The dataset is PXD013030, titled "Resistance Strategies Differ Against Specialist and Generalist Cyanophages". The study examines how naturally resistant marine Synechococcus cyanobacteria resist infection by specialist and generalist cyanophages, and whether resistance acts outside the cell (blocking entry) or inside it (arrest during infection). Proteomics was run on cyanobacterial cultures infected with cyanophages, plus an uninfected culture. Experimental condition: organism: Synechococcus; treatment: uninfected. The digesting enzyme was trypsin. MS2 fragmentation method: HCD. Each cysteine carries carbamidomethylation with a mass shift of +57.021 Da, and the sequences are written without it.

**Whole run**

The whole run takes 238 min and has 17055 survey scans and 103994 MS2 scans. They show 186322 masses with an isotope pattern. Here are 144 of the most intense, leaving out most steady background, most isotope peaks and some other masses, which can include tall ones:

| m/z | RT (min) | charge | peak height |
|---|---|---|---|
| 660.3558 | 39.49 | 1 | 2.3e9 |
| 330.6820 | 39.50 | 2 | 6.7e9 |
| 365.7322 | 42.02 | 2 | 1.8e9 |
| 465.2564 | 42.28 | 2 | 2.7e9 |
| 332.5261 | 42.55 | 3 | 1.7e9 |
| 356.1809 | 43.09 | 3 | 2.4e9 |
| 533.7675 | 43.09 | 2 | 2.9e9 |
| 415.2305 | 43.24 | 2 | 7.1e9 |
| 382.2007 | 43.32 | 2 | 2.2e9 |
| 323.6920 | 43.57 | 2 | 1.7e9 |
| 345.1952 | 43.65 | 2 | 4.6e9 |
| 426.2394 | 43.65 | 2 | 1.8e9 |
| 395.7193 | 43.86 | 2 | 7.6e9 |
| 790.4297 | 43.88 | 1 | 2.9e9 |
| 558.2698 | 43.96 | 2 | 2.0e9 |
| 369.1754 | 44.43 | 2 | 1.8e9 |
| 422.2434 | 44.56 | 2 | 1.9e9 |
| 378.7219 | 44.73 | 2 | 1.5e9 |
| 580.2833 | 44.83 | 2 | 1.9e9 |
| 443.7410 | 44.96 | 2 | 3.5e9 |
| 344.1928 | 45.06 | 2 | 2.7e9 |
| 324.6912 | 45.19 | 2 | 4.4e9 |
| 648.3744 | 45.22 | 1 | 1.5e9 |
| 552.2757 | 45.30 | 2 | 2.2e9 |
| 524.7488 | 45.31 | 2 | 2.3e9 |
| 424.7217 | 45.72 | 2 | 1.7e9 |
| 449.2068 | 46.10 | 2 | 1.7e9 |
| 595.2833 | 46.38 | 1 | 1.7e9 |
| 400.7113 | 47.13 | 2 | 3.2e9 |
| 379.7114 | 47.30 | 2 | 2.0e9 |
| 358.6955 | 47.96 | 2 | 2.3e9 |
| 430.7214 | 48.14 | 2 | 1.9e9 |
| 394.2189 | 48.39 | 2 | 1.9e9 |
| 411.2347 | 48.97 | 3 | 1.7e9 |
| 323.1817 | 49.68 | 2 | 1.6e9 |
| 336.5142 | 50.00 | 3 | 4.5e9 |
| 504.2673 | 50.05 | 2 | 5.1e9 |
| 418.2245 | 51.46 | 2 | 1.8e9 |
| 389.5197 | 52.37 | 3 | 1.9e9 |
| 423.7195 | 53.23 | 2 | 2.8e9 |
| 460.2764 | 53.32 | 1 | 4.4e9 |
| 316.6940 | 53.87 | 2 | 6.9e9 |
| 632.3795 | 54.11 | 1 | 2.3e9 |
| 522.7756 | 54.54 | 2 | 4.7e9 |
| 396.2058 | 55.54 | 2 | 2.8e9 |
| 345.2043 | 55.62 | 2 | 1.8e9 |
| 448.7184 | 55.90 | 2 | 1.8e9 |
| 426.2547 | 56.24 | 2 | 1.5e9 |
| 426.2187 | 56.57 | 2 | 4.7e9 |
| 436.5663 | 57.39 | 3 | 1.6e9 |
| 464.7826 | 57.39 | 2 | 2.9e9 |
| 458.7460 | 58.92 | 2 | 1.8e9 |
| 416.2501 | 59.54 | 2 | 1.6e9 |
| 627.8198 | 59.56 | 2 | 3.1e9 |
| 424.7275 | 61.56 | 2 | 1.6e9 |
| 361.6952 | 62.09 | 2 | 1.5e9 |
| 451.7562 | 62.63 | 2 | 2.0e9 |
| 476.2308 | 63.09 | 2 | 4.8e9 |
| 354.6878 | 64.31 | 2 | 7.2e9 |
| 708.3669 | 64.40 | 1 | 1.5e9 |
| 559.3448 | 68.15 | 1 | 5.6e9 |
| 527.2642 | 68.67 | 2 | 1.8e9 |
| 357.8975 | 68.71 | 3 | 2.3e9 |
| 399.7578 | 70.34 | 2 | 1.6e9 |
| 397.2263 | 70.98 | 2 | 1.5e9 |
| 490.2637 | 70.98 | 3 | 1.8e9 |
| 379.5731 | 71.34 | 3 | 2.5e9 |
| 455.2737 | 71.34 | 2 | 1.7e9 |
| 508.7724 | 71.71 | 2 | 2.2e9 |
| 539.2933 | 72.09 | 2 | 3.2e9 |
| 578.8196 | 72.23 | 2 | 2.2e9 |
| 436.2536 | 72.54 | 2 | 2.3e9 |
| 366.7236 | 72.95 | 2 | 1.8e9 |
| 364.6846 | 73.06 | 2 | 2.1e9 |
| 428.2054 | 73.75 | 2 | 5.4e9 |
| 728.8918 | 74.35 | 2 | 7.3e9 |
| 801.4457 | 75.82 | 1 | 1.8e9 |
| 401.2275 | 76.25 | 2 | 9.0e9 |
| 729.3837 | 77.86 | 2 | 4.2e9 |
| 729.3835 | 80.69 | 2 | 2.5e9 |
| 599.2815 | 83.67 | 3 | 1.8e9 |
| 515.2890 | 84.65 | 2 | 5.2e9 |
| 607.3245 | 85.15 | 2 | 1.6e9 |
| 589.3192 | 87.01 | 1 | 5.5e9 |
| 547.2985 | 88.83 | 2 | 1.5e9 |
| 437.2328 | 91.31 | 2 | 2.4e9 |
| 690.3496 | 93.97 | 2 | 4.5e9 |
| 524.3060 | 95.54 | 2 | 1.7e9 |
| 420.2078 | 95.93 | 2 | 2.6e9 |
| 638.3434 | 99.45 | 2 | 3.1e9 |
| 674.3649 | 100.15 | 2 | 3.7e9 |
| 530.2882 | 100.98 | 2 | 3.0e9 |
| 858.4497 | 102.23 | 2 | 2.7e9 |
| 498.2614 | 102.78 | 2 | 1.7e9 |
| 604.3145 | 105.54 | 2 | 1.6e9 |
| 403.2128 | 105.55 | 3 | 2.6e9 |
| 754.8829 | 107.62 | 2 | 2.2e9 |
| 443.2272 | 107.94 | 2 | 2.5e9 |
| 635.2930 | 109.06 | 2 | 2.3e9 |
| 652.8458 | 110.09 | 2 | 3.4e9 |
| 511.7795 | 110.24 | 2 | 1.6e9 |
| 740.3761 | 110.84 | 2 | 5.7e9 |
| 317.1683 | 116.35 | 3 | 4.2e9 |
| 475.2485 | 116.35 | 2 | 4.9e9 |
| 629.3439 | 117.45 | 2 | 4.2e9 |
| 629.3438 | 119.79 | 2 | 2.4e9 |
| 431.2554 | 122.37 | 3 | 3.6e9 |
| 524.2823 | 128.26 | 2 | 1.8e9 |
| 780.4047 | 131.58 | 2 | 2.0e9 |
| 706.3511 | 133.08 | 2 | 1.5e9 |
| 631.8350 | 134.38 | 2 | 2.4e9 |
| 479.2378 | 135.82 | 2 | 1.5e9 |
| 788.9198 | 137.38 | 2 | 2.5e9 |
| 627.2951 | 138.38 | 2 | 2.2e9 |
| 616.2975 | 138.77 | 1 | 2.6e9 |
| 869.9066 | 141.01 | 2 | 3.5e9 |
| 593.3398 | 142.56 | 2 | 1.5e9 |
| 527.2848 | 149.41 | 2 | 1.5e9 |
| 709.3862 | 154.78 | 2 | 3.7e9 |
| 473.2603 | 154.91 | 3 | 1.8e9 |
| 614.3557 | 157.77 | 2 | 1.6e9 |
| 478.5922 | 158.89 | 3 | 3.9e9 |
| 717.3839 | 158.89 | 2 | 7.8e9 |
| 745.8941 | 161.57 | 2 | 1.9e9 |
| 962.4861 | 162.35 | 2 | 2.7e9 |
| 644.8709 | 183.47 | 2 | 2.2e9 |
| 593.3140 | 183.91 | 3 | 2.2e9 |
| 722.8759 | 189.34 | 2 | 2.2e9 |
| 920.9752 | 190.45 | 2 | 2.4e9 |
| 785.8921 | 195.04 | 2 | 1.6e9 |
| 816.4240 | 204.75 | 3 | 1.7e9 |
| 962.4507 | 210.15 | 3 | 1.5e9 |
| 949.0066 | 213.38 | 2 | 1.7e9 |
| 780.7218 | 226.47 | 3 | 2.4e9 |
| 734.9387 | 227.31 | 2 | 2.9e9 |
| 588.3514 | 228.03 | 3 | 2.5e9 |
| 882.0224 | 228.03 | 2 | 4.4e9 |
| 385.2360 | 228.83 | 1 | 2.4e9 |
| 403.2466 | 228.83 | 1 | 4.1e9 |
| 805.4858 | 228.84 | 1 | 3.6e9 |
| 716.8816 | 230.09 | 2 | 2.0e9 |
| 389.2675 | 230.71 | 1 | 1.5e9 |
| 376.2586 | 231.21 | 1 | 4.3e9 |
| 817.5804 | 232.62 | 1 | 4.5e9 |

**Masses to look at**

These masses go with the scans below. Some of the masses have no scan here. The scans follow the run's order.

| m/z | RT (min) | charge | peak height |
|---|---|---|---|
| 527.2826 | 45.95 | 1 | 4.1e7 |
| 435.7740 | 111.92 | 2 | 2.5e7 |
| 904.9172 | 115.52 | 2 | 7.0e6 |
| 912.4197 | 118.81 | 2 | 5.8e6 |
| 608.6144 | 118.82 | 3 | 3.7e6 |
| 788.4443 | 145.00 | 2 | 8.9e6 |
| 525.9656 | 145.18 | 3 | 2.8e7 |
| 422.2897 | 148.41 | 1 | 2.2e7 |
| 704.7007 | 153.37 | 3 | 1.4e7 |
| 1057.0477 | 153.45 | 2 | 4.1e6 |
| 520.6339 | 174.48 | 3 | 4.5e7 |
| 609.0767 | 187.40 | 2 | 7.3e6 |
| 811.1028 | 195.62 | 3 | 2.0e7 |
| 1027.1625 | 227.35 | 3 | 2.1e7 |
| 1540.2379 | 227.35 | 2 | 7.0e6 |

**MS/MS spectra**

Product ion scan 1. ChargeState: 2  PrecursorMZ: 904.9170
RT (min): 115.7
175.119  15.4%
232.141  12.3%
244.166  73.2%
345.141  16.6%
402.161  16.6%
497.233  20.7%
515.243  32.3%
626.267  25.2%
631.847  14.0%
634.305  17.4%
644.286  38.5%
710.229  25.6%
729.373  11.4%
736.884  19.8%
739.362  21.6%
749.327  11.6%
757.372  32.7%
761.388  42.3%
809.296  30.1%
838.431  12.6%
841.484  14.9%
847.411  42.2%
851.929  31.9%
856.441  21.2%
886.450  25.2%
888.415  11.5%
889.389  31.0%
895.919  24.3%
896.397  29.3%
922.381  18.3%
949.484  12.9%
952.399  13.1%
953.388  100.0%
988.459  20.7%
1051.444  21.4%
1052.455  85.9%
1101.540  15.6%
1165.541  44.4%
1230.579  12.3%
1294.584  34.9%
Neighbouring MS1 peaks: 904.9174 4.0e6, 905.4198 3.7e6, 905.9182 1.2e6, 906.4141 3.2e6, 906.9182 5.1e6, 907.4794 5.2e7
Sequence: GADTGLEIVGM(ox)N(deam)STSDPK
Confidence: 99%
Peak identities:
- y2, 244.166
- b4, 345.141
- b5, 402.161
- b6-H2O, 497.233
- b6, 515.243
- y6, 634.305
- b7, 644.286
- a8, 729.373
- b8-H2O, 739.362
- y7, 749.327
- b8, 757.372
- b9-H2O, 838.431
- b9, 856.441
- y9-CH4SO, 889.389
- parent-NH3^2, 896.397
- y9, 953.388
- y10-CH4SO, 988.459
- y10, 1052.455
- y11-CH4SO, 1101.540
- y11, 1165.541
- y12-CH4SO, 1230.579
- y12, 1294.584

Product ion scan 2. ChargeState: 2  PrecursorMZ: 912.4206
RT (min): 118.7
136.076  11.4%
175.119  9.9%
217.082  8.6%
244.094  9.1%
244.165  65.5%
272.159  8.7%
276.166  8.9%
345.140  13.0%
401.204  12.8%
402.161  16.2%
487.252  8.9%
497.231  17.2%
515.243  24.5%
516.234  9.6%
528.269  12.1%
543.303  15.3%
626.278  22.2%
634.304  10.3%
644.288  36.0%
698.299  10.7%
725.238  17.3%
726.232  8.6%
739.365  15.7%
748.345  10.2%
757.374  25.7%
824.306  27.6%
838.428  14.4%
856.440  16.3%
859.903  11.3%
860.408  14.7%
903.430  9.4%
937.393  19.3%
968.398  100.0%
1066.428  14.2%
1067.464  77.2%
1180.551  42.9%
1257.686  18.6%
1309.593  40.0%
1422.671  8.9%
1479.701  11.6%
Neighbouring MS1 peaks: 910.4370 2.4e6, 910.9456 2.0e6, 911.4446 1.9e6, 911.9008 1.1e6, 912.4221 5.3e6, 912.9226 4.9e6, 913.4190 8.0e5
Relative to scan 1, the neutral mass is about 15.01 Da heavier. The peaks in common include scan 1's b4, b5, b6, b7, b8, b9, y2 and y6. Shifted by that mass: scan 1's y9 to 968.398, y10 to 1067.464, y11 to 1180.551, y12 to 1309.593.
Sequence: GADTGLEIVGM(diox)NSTSDPK
Confidence: 90%
Peak identities:
- int. DT, 217.082
- b3, 244.094
- y2, 244.165
- int. TGL, 272.159
- b4, 345.140
- int. TGLE, 401.204
- b5, 402.161
- a6, 487.252
- b6-H2O, 497.231
- b6, 515.243
- b7-H2O, 626.278
- y6, 634.304
- b7, 644.288
- b8-H2O, 739.365
- y7, 748.345
- b8, 757.374
- b9-H2O, 838.428
- b9, 856.440
- y9, 968.398
- y10, 1067.464
- y11, 1180.551
- y12, 1309.593
- y13, 1422.671
- y14, 1479.701

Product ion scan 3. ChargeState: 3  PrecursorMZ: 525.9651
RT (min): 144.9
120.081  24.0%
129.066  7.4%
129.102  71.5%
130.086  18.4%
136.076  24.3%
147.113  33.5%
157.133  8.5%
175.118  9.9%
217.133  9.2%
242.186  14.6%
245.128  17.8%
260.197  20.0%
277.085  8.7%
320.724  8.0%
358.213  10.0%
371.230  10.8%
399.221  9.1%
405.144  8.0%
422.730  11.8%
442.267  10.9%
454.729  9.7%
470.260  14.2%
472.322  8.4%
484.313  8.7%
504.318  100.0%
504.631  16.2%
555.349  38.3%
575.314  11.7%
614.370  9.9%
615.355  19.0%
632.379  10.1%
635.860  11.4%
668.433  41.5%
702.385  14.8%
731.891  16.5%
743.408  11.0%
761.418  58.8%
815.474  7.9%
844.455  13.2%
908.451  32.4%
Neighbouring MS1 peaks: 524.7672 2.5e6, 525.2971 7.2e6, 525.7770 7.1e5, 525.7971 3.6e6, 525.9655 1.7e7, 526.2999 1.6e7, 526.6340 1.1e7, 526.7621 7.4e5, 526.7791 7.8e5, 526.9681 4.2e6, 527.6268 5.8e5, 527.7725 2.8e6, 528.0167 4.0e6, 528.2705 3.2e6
Sequence: LKELALM(ox)EQPFIK
Confidence: 99%
Peak identities:
- immonium F, 120.081
- y1-H2O, 129.102
- y1-NH3, 130.086
- y1, 147.113
- int. PF-CO, 217.133
- b2, 242.186
- int. PF, 245.128
- y2, 260.197
- int. M(ox)E, 277.085
- int. PFI, 358.213
- b3, 371.230
- int. M(ox)EQ, 405.144
- y7-CH4SO^2, 422.730
- int. KELA, 442.267
- y7^2, 454.729
- b4, 484.313
- y4, 504.318
- parent-CH4SO^3, 504.631
- b5, 555.349
- y5-NH3, 615.355
- y5, 632.379
- b6, 668.433
- y6-H2O, 743.408
- y6, 761.418
- b7, 815.474
- y7-CH4SO, 844.455
- y7, 908.451

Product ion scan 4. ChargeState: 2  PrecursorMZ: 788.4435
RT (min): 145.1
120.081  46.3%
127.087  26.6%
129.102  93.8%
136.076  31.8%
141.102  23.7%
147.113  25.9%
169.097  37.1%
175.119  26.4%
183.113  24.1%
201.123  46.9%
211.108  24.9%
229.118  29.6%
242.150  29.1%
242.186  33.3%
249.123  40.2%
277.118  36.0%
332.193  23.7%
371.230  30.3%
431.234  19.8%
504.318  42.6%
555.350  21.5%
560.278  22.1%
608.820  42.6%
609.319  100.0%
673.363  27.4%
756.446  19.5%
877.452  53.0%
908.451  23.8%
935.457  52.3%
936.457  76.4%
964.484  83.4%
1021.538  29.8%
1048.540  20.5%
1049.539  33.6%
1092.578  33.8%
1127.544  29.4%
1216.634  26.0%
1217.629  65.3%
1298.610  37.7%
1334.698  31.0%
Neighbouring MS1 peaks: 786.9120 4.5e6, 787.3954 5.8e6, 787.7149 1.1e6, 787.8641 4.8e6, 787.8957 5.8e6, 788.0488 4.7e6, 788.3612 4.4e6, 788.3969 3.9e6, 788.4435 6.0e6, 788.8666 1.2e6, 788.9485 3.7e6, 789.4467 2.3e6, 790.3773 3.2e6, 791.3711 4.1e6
The same neutral mass as scan 3, in a different charge state and at about the same time. The peaks in common include scan 3's b2, b3, b5, y1, y4 and y7.
Sequence: LKELALM(ox)EQPFIK
Confidence: 99%
Peak identities:
- immonium F, 120.081
- y1-H2O, 129.102
- y1, 147.113
- b2, 242.186
- b3, 371.230
- y4, 504.318
- b5, 555.350
- parent-CH4SO^2, 756.446
- y7, 908.451
- y8, 1021.538
- y9, 1092.578
- y11, 1334.698
Further peaks fit a co-eluting peptide: FEGNYSGFLEQQR/2 at m/z 787.86, with y1 175.119, b2 277.118, y3 431.234, y4 560.278, y5 673.363, y7 877.452, y8 964.484, y9 1127.544, y11 1298.610

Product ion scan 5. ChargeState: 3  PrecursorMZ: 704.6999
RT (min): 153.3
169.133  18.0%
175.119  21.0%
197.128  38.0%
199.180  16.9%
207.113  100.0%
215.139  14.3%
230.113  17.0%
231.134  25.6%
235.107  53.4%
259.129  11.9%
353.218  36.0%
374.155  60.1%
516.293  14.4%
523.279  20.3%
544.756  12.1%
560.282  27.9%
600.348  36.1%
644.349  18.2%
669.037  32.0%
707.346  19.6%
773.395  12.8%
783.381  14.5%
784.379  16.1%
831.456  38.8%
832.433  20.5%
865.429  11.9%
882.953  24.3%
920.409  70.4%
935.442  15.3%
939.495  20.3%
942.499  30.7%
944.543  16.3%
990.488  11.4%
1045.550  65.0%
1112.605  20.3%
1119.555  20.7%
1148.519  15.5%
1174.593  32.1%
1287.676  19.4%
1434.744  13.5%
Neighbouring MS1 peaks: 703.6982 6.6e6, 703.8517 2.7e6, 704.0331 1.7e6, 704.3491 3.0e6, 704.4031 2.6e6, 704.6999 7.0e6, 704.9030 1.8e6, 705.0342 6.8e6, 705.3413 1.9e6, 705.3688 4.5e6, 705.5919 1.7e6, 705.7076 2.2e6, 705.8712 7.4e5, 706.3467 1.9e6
Sequence: SFITTQFIEPSQESEIKK
Confidence: 90%
Peak identities:
- a2, 207.113
- b2, 235.107
- y9^2, 523.279
- y11^2, 644.349
- y13-NH3^2, 773.395
- y14^2, 832.433
- y15^2, 882.953
- y16^2, 939.495
- y9, 1045.550
- y10, 1174.593
- y11, 1287.676
- y12, 1434.744

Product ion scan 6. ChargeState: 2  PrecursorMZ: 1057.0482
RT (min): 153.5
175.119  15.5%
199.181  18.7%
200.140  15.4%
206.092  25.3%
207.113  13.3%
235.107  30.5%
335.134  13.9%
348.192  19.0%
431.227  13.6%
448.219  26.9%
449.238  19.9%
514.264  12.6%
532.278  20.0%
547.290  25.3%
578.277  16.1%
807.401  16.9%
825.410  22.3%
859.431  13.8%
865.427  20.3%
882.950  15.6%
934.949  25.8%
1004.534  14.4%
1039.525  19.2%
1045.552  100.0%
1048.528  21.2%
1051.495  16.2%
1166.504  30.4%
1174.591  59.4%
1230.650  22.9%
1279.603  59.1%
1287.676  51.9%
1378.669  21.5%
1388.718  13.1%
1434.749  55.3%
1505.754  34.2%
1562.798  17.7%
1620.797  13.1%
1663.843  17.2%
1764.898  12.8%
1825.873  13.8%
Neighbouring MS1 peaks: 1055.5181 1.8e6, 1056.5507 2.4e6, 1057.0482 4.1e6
Sequence: SFITTQFIEPSQESEIKK as its M+1 isotope
Confidence: 90%
Peak identities:
- a2, 207.113
- b2, 235.107
- b3, 348.192
- b4-H2O, 431.227
- b4, 449.238
- b5-H2O, 532.278
- b7-H2O, 807.401
- b7, 825.410
- y15^2, 882.950
- y9, 1045.552
- y10, 1174.591
- y11, 1287.676
- y12, 1434.749
- y13, 1562.798
- y14, 1663.843
- y15, 1764.898

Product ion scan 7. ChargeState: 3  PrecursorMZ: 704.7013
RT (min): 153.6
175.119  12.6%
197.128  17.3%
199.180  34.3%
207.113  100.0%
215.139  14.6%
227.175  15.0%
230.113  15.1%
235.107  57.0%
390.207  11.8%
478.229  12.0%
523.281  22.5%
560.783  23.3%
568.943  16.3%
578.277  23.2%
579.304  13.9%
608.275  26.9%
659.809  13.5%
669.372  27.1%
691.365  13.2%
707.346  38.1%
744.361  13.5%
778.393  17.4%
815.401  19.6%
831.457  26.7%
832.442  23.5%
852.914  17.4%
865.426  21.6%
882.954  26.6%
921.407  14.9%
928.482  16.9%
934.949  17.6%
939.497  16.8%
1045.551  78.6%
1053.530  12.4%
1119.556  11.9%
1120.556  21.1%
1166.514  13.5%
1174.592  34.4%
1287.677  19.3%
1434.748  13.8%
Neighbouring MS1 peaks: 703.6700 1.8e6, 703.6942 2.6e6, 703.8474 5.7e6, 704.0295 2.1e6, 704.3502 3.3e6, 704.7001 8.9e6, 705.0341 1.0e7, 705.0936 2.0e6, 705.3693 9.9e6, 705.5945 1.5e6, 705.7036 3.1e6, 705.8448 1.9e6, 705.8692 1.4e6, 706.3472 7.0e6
Same precursor as scan 5 and at about the same time. The peaks in common include that scan's b2, y9, y9^2, y10, y11, y12, y15^2 and y16^2.
Sequence: SFITTQFIEPSQESEIKK
Confidence: 90%
Peak identities:
- int. IT-H2O, 197.128
- a2, 207.113
- int. IT, 215.139
- int. TQ, 230.113
- b2, 235.107
- int. TTQF, 478.229
- y9^2, 523.281
- y15^2, 882.954
- y16^2, 939.497
- y9, 1045.551
- y10, 1174.592
- y11, 1287.677
- y12, 1434.748

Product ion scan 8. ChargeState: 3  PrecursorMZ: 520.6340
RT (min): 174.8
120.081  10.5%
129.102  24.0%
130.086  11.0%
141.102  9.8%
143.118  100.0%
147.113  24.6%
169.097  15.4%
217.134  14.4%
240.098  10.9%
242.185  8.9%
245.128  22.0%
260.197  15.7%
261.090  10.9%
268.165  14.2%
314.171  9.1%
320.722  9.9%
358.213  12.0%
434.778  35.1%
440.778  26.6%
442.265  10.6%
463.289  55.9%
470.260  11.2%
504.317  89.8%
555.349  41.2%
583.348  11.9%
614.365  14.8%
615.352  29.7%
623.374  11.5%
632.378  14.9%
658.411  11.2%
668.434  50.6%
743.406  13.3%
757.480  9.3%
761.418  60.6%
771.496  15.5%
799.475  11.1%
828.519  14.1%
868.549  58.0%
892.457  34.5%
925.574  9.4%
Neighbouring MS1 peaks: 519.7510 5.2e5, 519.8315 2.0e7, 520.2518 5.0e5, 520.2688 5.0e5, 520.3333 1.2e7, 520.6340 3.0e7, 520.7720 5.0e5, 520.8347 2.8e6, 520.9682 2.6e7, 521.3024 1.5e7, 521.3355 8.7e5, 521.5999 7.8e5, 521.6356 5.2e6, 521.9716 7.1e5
Relative to scan 4, the neutral mass is about 15.99 Da lighter. The peaks in common include that scan's b2, b5, y1 and y4. Shifted by that mass: scan 4's y7 to 892.457.
Sequence: LKELALMEQPFIK
Confidence: 99%
Peak identities:
- immonium F, 120.081
- y1-H2O, 129.102
- y1-NH3, 130.086
- y1, 147.113
- int. PF-CO, 217.134
- b2, 242.185
- int. PF, 245.128
- y2, 260.197
- int. ME, 261.090
- int. ELA, 314.171
- int. PFI, 358.213
- int. KELA, 442.265
- y4, 504.317
- b5, 555.349
- y5-NH3, 615.352
- y5, 632.378
- b6, 668.434
- y6-H2O, 743.406
- y6, 761.418
- b7, 799.475
- y7, 892.457

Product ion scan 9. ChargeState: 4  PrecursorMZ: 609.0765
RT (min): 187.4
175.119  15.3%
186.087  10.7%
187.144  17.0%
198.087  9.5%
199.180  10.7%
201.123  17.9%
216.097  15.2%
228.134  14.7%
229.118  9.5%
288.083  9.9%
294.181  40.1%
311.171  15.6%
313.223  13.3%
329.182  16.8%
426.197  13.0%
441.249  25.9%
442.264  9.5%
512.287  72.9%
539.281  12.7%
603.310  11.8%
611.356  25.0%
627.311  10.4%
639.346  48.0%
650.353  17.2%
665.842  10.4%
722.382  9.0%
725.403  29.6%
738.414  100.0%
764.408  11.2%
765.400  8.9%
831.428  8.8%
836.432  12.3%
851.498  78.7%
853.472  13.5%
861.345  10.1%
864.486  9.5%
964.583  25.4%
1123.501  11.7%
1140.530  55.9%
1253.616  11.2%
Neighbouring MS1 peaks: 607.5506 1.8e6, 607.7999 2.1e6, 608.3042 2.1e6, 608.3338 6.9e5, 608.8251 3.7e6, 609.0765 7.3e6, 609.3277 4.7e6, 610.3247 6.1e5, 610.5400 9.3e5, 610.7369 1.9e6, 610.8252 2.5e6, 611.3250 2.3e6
Sequence: KALPDGGVIINTLN(deam)GDQNVAFFK as its M+1 isotope
Confidence: 85%
Peak identities:
- int. NT-H2O, 198.087
- int. LN(deam)-CO, 201.123
- int. NT, 216.097
- int. IN, 228.134
- int. LN(deam), 229.118
- int. N(deam)GD, 288.083
- y2, 294.181
- b7-H2O^2, 311.171
- b3, 313.223
- int. INT, 329.182
- int. PDGGV, 426.197
- y3, 441.249
- int. IINT, 442.264
- y4, 512.287
- int. PDGGVI, 539.281
- y5, 611.356
- y11^2, 627.311
- b7, 639.346
- y6, 725.403
- b8, 738.414
- y7-NH3, 836.432
- b9, 851.498
- b10, 964.583
- y10-NH3, 1123.501
- y10, 1140.530
- y11, 1253.616

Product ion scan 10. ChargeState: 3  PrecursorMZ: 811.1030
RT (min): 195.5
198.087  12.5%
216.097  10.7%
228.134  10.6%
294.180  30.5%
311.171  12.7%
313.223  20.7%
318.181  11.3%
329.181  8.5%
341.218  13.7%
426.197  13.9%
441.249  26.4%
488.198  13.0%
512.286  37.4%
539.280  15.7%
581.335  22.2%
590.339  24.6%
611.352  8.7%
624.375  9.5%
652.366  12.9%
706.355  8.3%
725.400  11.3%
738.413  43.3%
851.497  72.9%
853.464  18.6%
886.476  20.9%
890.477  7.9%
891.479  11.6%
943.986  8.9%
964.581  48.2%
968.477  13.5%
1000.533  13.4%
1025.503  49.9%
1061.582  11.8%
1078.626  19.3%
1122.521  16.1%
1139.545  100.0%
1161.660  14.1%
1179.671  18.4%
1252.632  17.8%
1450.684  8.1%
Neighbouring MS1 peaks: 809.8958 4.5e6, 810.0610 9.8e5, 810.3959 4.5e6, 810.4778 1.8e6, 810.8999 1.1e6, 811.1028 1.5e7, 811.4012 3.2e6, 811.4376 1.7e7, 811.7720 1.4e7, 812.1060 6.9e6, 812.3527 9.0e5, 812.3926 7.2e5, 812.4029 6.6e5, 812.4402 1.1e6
Sequence: KALPDGGVIINTLNGDQNVAFFK
Confidence: 99%
Peak identities:
- int. NT-H2O, 198.087
- int. NT, 216.097
- int. IN, 228.134
- y2, 294.180
- b7-H2O^2, 311.171
- b3, 313.223
- int. VAF, 318.181
- int. INT, 329.181
- int. IIN, 341.218
- int. PDGGV, 426.197
- y3, 441.249
- y4, 512.286
- int. PDGGVI, 539.280
- b12-H2O^2, 581.335
- b12^2, 590.339
- y5, 611.352
- y6, 725.400
- b8, 738.413
- b9, 851.497
- b10, 964.581
- y8, 968.477
- y9, 1025.503
- b11, 1078.626
- y10-NH3, 1122.521
- y10, 1139.545
- b12-H2O, 1161.660
- b12, 1179.671
- y11, 1252.632
- y13-NH3, 1450.684

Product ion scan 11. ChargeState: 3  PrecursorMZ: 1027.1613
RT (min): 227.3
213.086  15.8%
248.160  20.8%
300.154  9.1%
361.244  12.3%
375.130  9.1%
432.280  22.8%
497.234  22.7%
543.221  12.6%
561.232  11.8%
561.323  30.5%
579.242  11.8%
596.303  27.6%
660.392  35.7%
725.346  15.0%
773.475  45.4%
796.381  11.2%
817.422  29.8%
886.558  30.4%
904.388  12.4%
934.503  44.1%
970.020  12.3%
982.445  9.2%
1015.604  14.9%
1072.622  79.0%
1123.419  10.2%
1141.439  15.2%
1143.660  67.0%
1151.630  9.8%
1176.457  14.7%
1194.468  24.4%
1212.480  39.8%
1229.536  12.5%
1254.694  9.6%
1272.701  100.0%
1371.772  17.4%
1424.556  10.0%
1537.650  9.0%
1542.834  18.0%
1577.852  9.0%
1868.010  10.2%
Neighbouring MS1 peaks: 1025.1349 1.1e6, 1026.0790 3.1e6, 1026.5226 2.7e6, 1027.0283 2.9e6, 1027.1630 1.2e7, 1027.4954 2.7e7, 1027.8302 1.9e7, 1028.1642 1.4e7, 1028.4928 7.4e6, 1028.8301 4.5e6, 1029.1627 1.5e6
Sequence: GM(ox)STSVGDEGGFAPDLGNVEAGEILVEAITK
Confidence: 99%
Peak identities:
- int. PD, 213.086
- y2, 248.160
- int. VEA, 300.154
- y3, 361.244
- b4-H2O, 375.130
- y4, 432.280
- int. PDLGN, 497.234
- b6-H2O, 561.232
- y5, 561.323
- b6, 579.242
- int. PDLGNV, 596.303
- y6, 660.392
- y7, 773.475
- y8, 886.558
- y18^2, 934.503
- y19^2, 970.020
- y9, 1015.604
- y10, 1072.622
- b12, 1141.439
- y11, 1143.660
- b13-H2O, 1194.468
- b13, 1212.480
- y12-H2O, 1254.694
- y12, 1272.701
- y13, 1371.772
- b15, 1424.556
- b16, 1537.650
- y15, 1542.834
- y18, 1868.010

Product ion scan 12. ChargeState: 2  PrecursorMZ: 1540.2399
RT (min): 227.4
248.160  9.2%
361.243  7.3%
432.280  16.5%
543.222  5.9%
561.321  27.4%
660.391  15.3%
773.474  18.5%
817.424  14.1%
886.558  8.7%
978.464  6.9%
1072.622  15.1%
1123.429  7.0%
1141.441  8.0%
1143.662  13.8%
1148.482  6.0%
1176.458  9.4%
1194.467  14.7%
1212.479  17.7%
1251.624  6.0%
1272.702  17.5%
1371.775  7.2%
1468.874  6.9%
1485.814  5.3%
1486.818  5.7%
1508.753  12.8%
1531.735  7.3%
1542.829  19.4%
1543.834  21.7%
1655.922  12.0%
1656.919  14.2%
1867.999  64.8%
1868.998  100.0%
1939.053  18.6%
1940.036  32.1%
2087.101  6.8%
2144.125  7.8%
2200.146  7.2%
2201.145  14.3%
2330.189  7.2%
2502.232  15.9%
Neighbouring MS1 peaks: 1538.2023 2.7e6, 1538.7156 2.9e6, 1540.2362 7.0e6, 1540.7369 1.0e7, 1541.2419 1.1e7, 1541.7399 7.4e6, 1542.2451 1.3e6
The same neutral mass as scan 11, in a different charge state and at about the same time. Recurring here: scan 11's y7, y8, y10, y11, y12, y13, y15 and y18.
Sequence: GM(ox)STSVGDEGGFAPDLGNVEAGEILVEAITK
Confidence: 99%
Peak identities:
- y2, 248.160
- y3, 361.243
- y4, 432.280
- y5, 561.321
- y6, 660.391
- y7, 773.474
- y8, 886.558
- y10, 1072.622
- b12-H2O, 1123.429
- b12, 1141.441
- y11, 1143.662
- b13-CH4SO, 1148.482
- b13-H2O, 1194.467
- b13, 1212.479
- y12, 1272.702
- y13, 1371.775
- y14, 1485.814
- y14 M+1, 1486.818
- parent-NH3^2, 1531.735
- y15, 1542.829
- y15 M+1, 1543.834
- y16, 1655.922
- y16 M+1, 1656.919
- y18, 1867.999
- y18 M+1, 1868.998
- y22, 2200.146
- y22 M+1, 2201.145

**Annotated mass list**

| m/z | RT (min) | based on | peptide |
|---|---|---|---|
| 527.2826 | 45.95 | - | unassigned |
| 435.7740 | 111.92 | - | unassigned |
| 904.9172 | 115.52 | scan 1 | GADTGLEIVGM(ox)N(deam)STSDPK |
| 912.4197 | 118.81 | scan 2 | GADTGLEIVGM(diox)NSTSDPK |
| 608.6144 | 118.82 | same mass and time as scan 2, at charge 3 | GADTGLEIVGM(diox)NSTSDPK |
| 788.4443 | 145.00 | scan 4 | LKELALM(ox)EQPFIK |
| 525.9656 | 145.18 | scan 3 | LKELALM(ox)EQPFIK |
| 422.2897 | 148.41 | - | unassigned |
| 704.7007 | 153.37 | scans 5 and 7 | SFITTQFIEPSQESEIKK |
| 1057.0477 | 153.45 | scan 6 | SFITTQFIEPSQESEIKK as its M+1 isotope |
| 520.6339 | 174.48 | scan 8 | LKELALMEQPFIK |
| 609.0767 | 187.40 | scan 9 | KALPDGGVIINTLN(deam)GDQNVAFFK as its M+1 isotope |
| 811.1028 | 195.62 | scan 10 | KALPDGGVIINTLNGDQNVAFFK |
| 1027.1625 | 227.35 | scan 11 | GM(ox)STSVGDEGGFAPDLGNVEAGEILVEAITK |
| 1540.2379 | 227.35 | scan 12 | GM(ox)STSVGDEGGFAPDLGNVEAGEILVEAITK |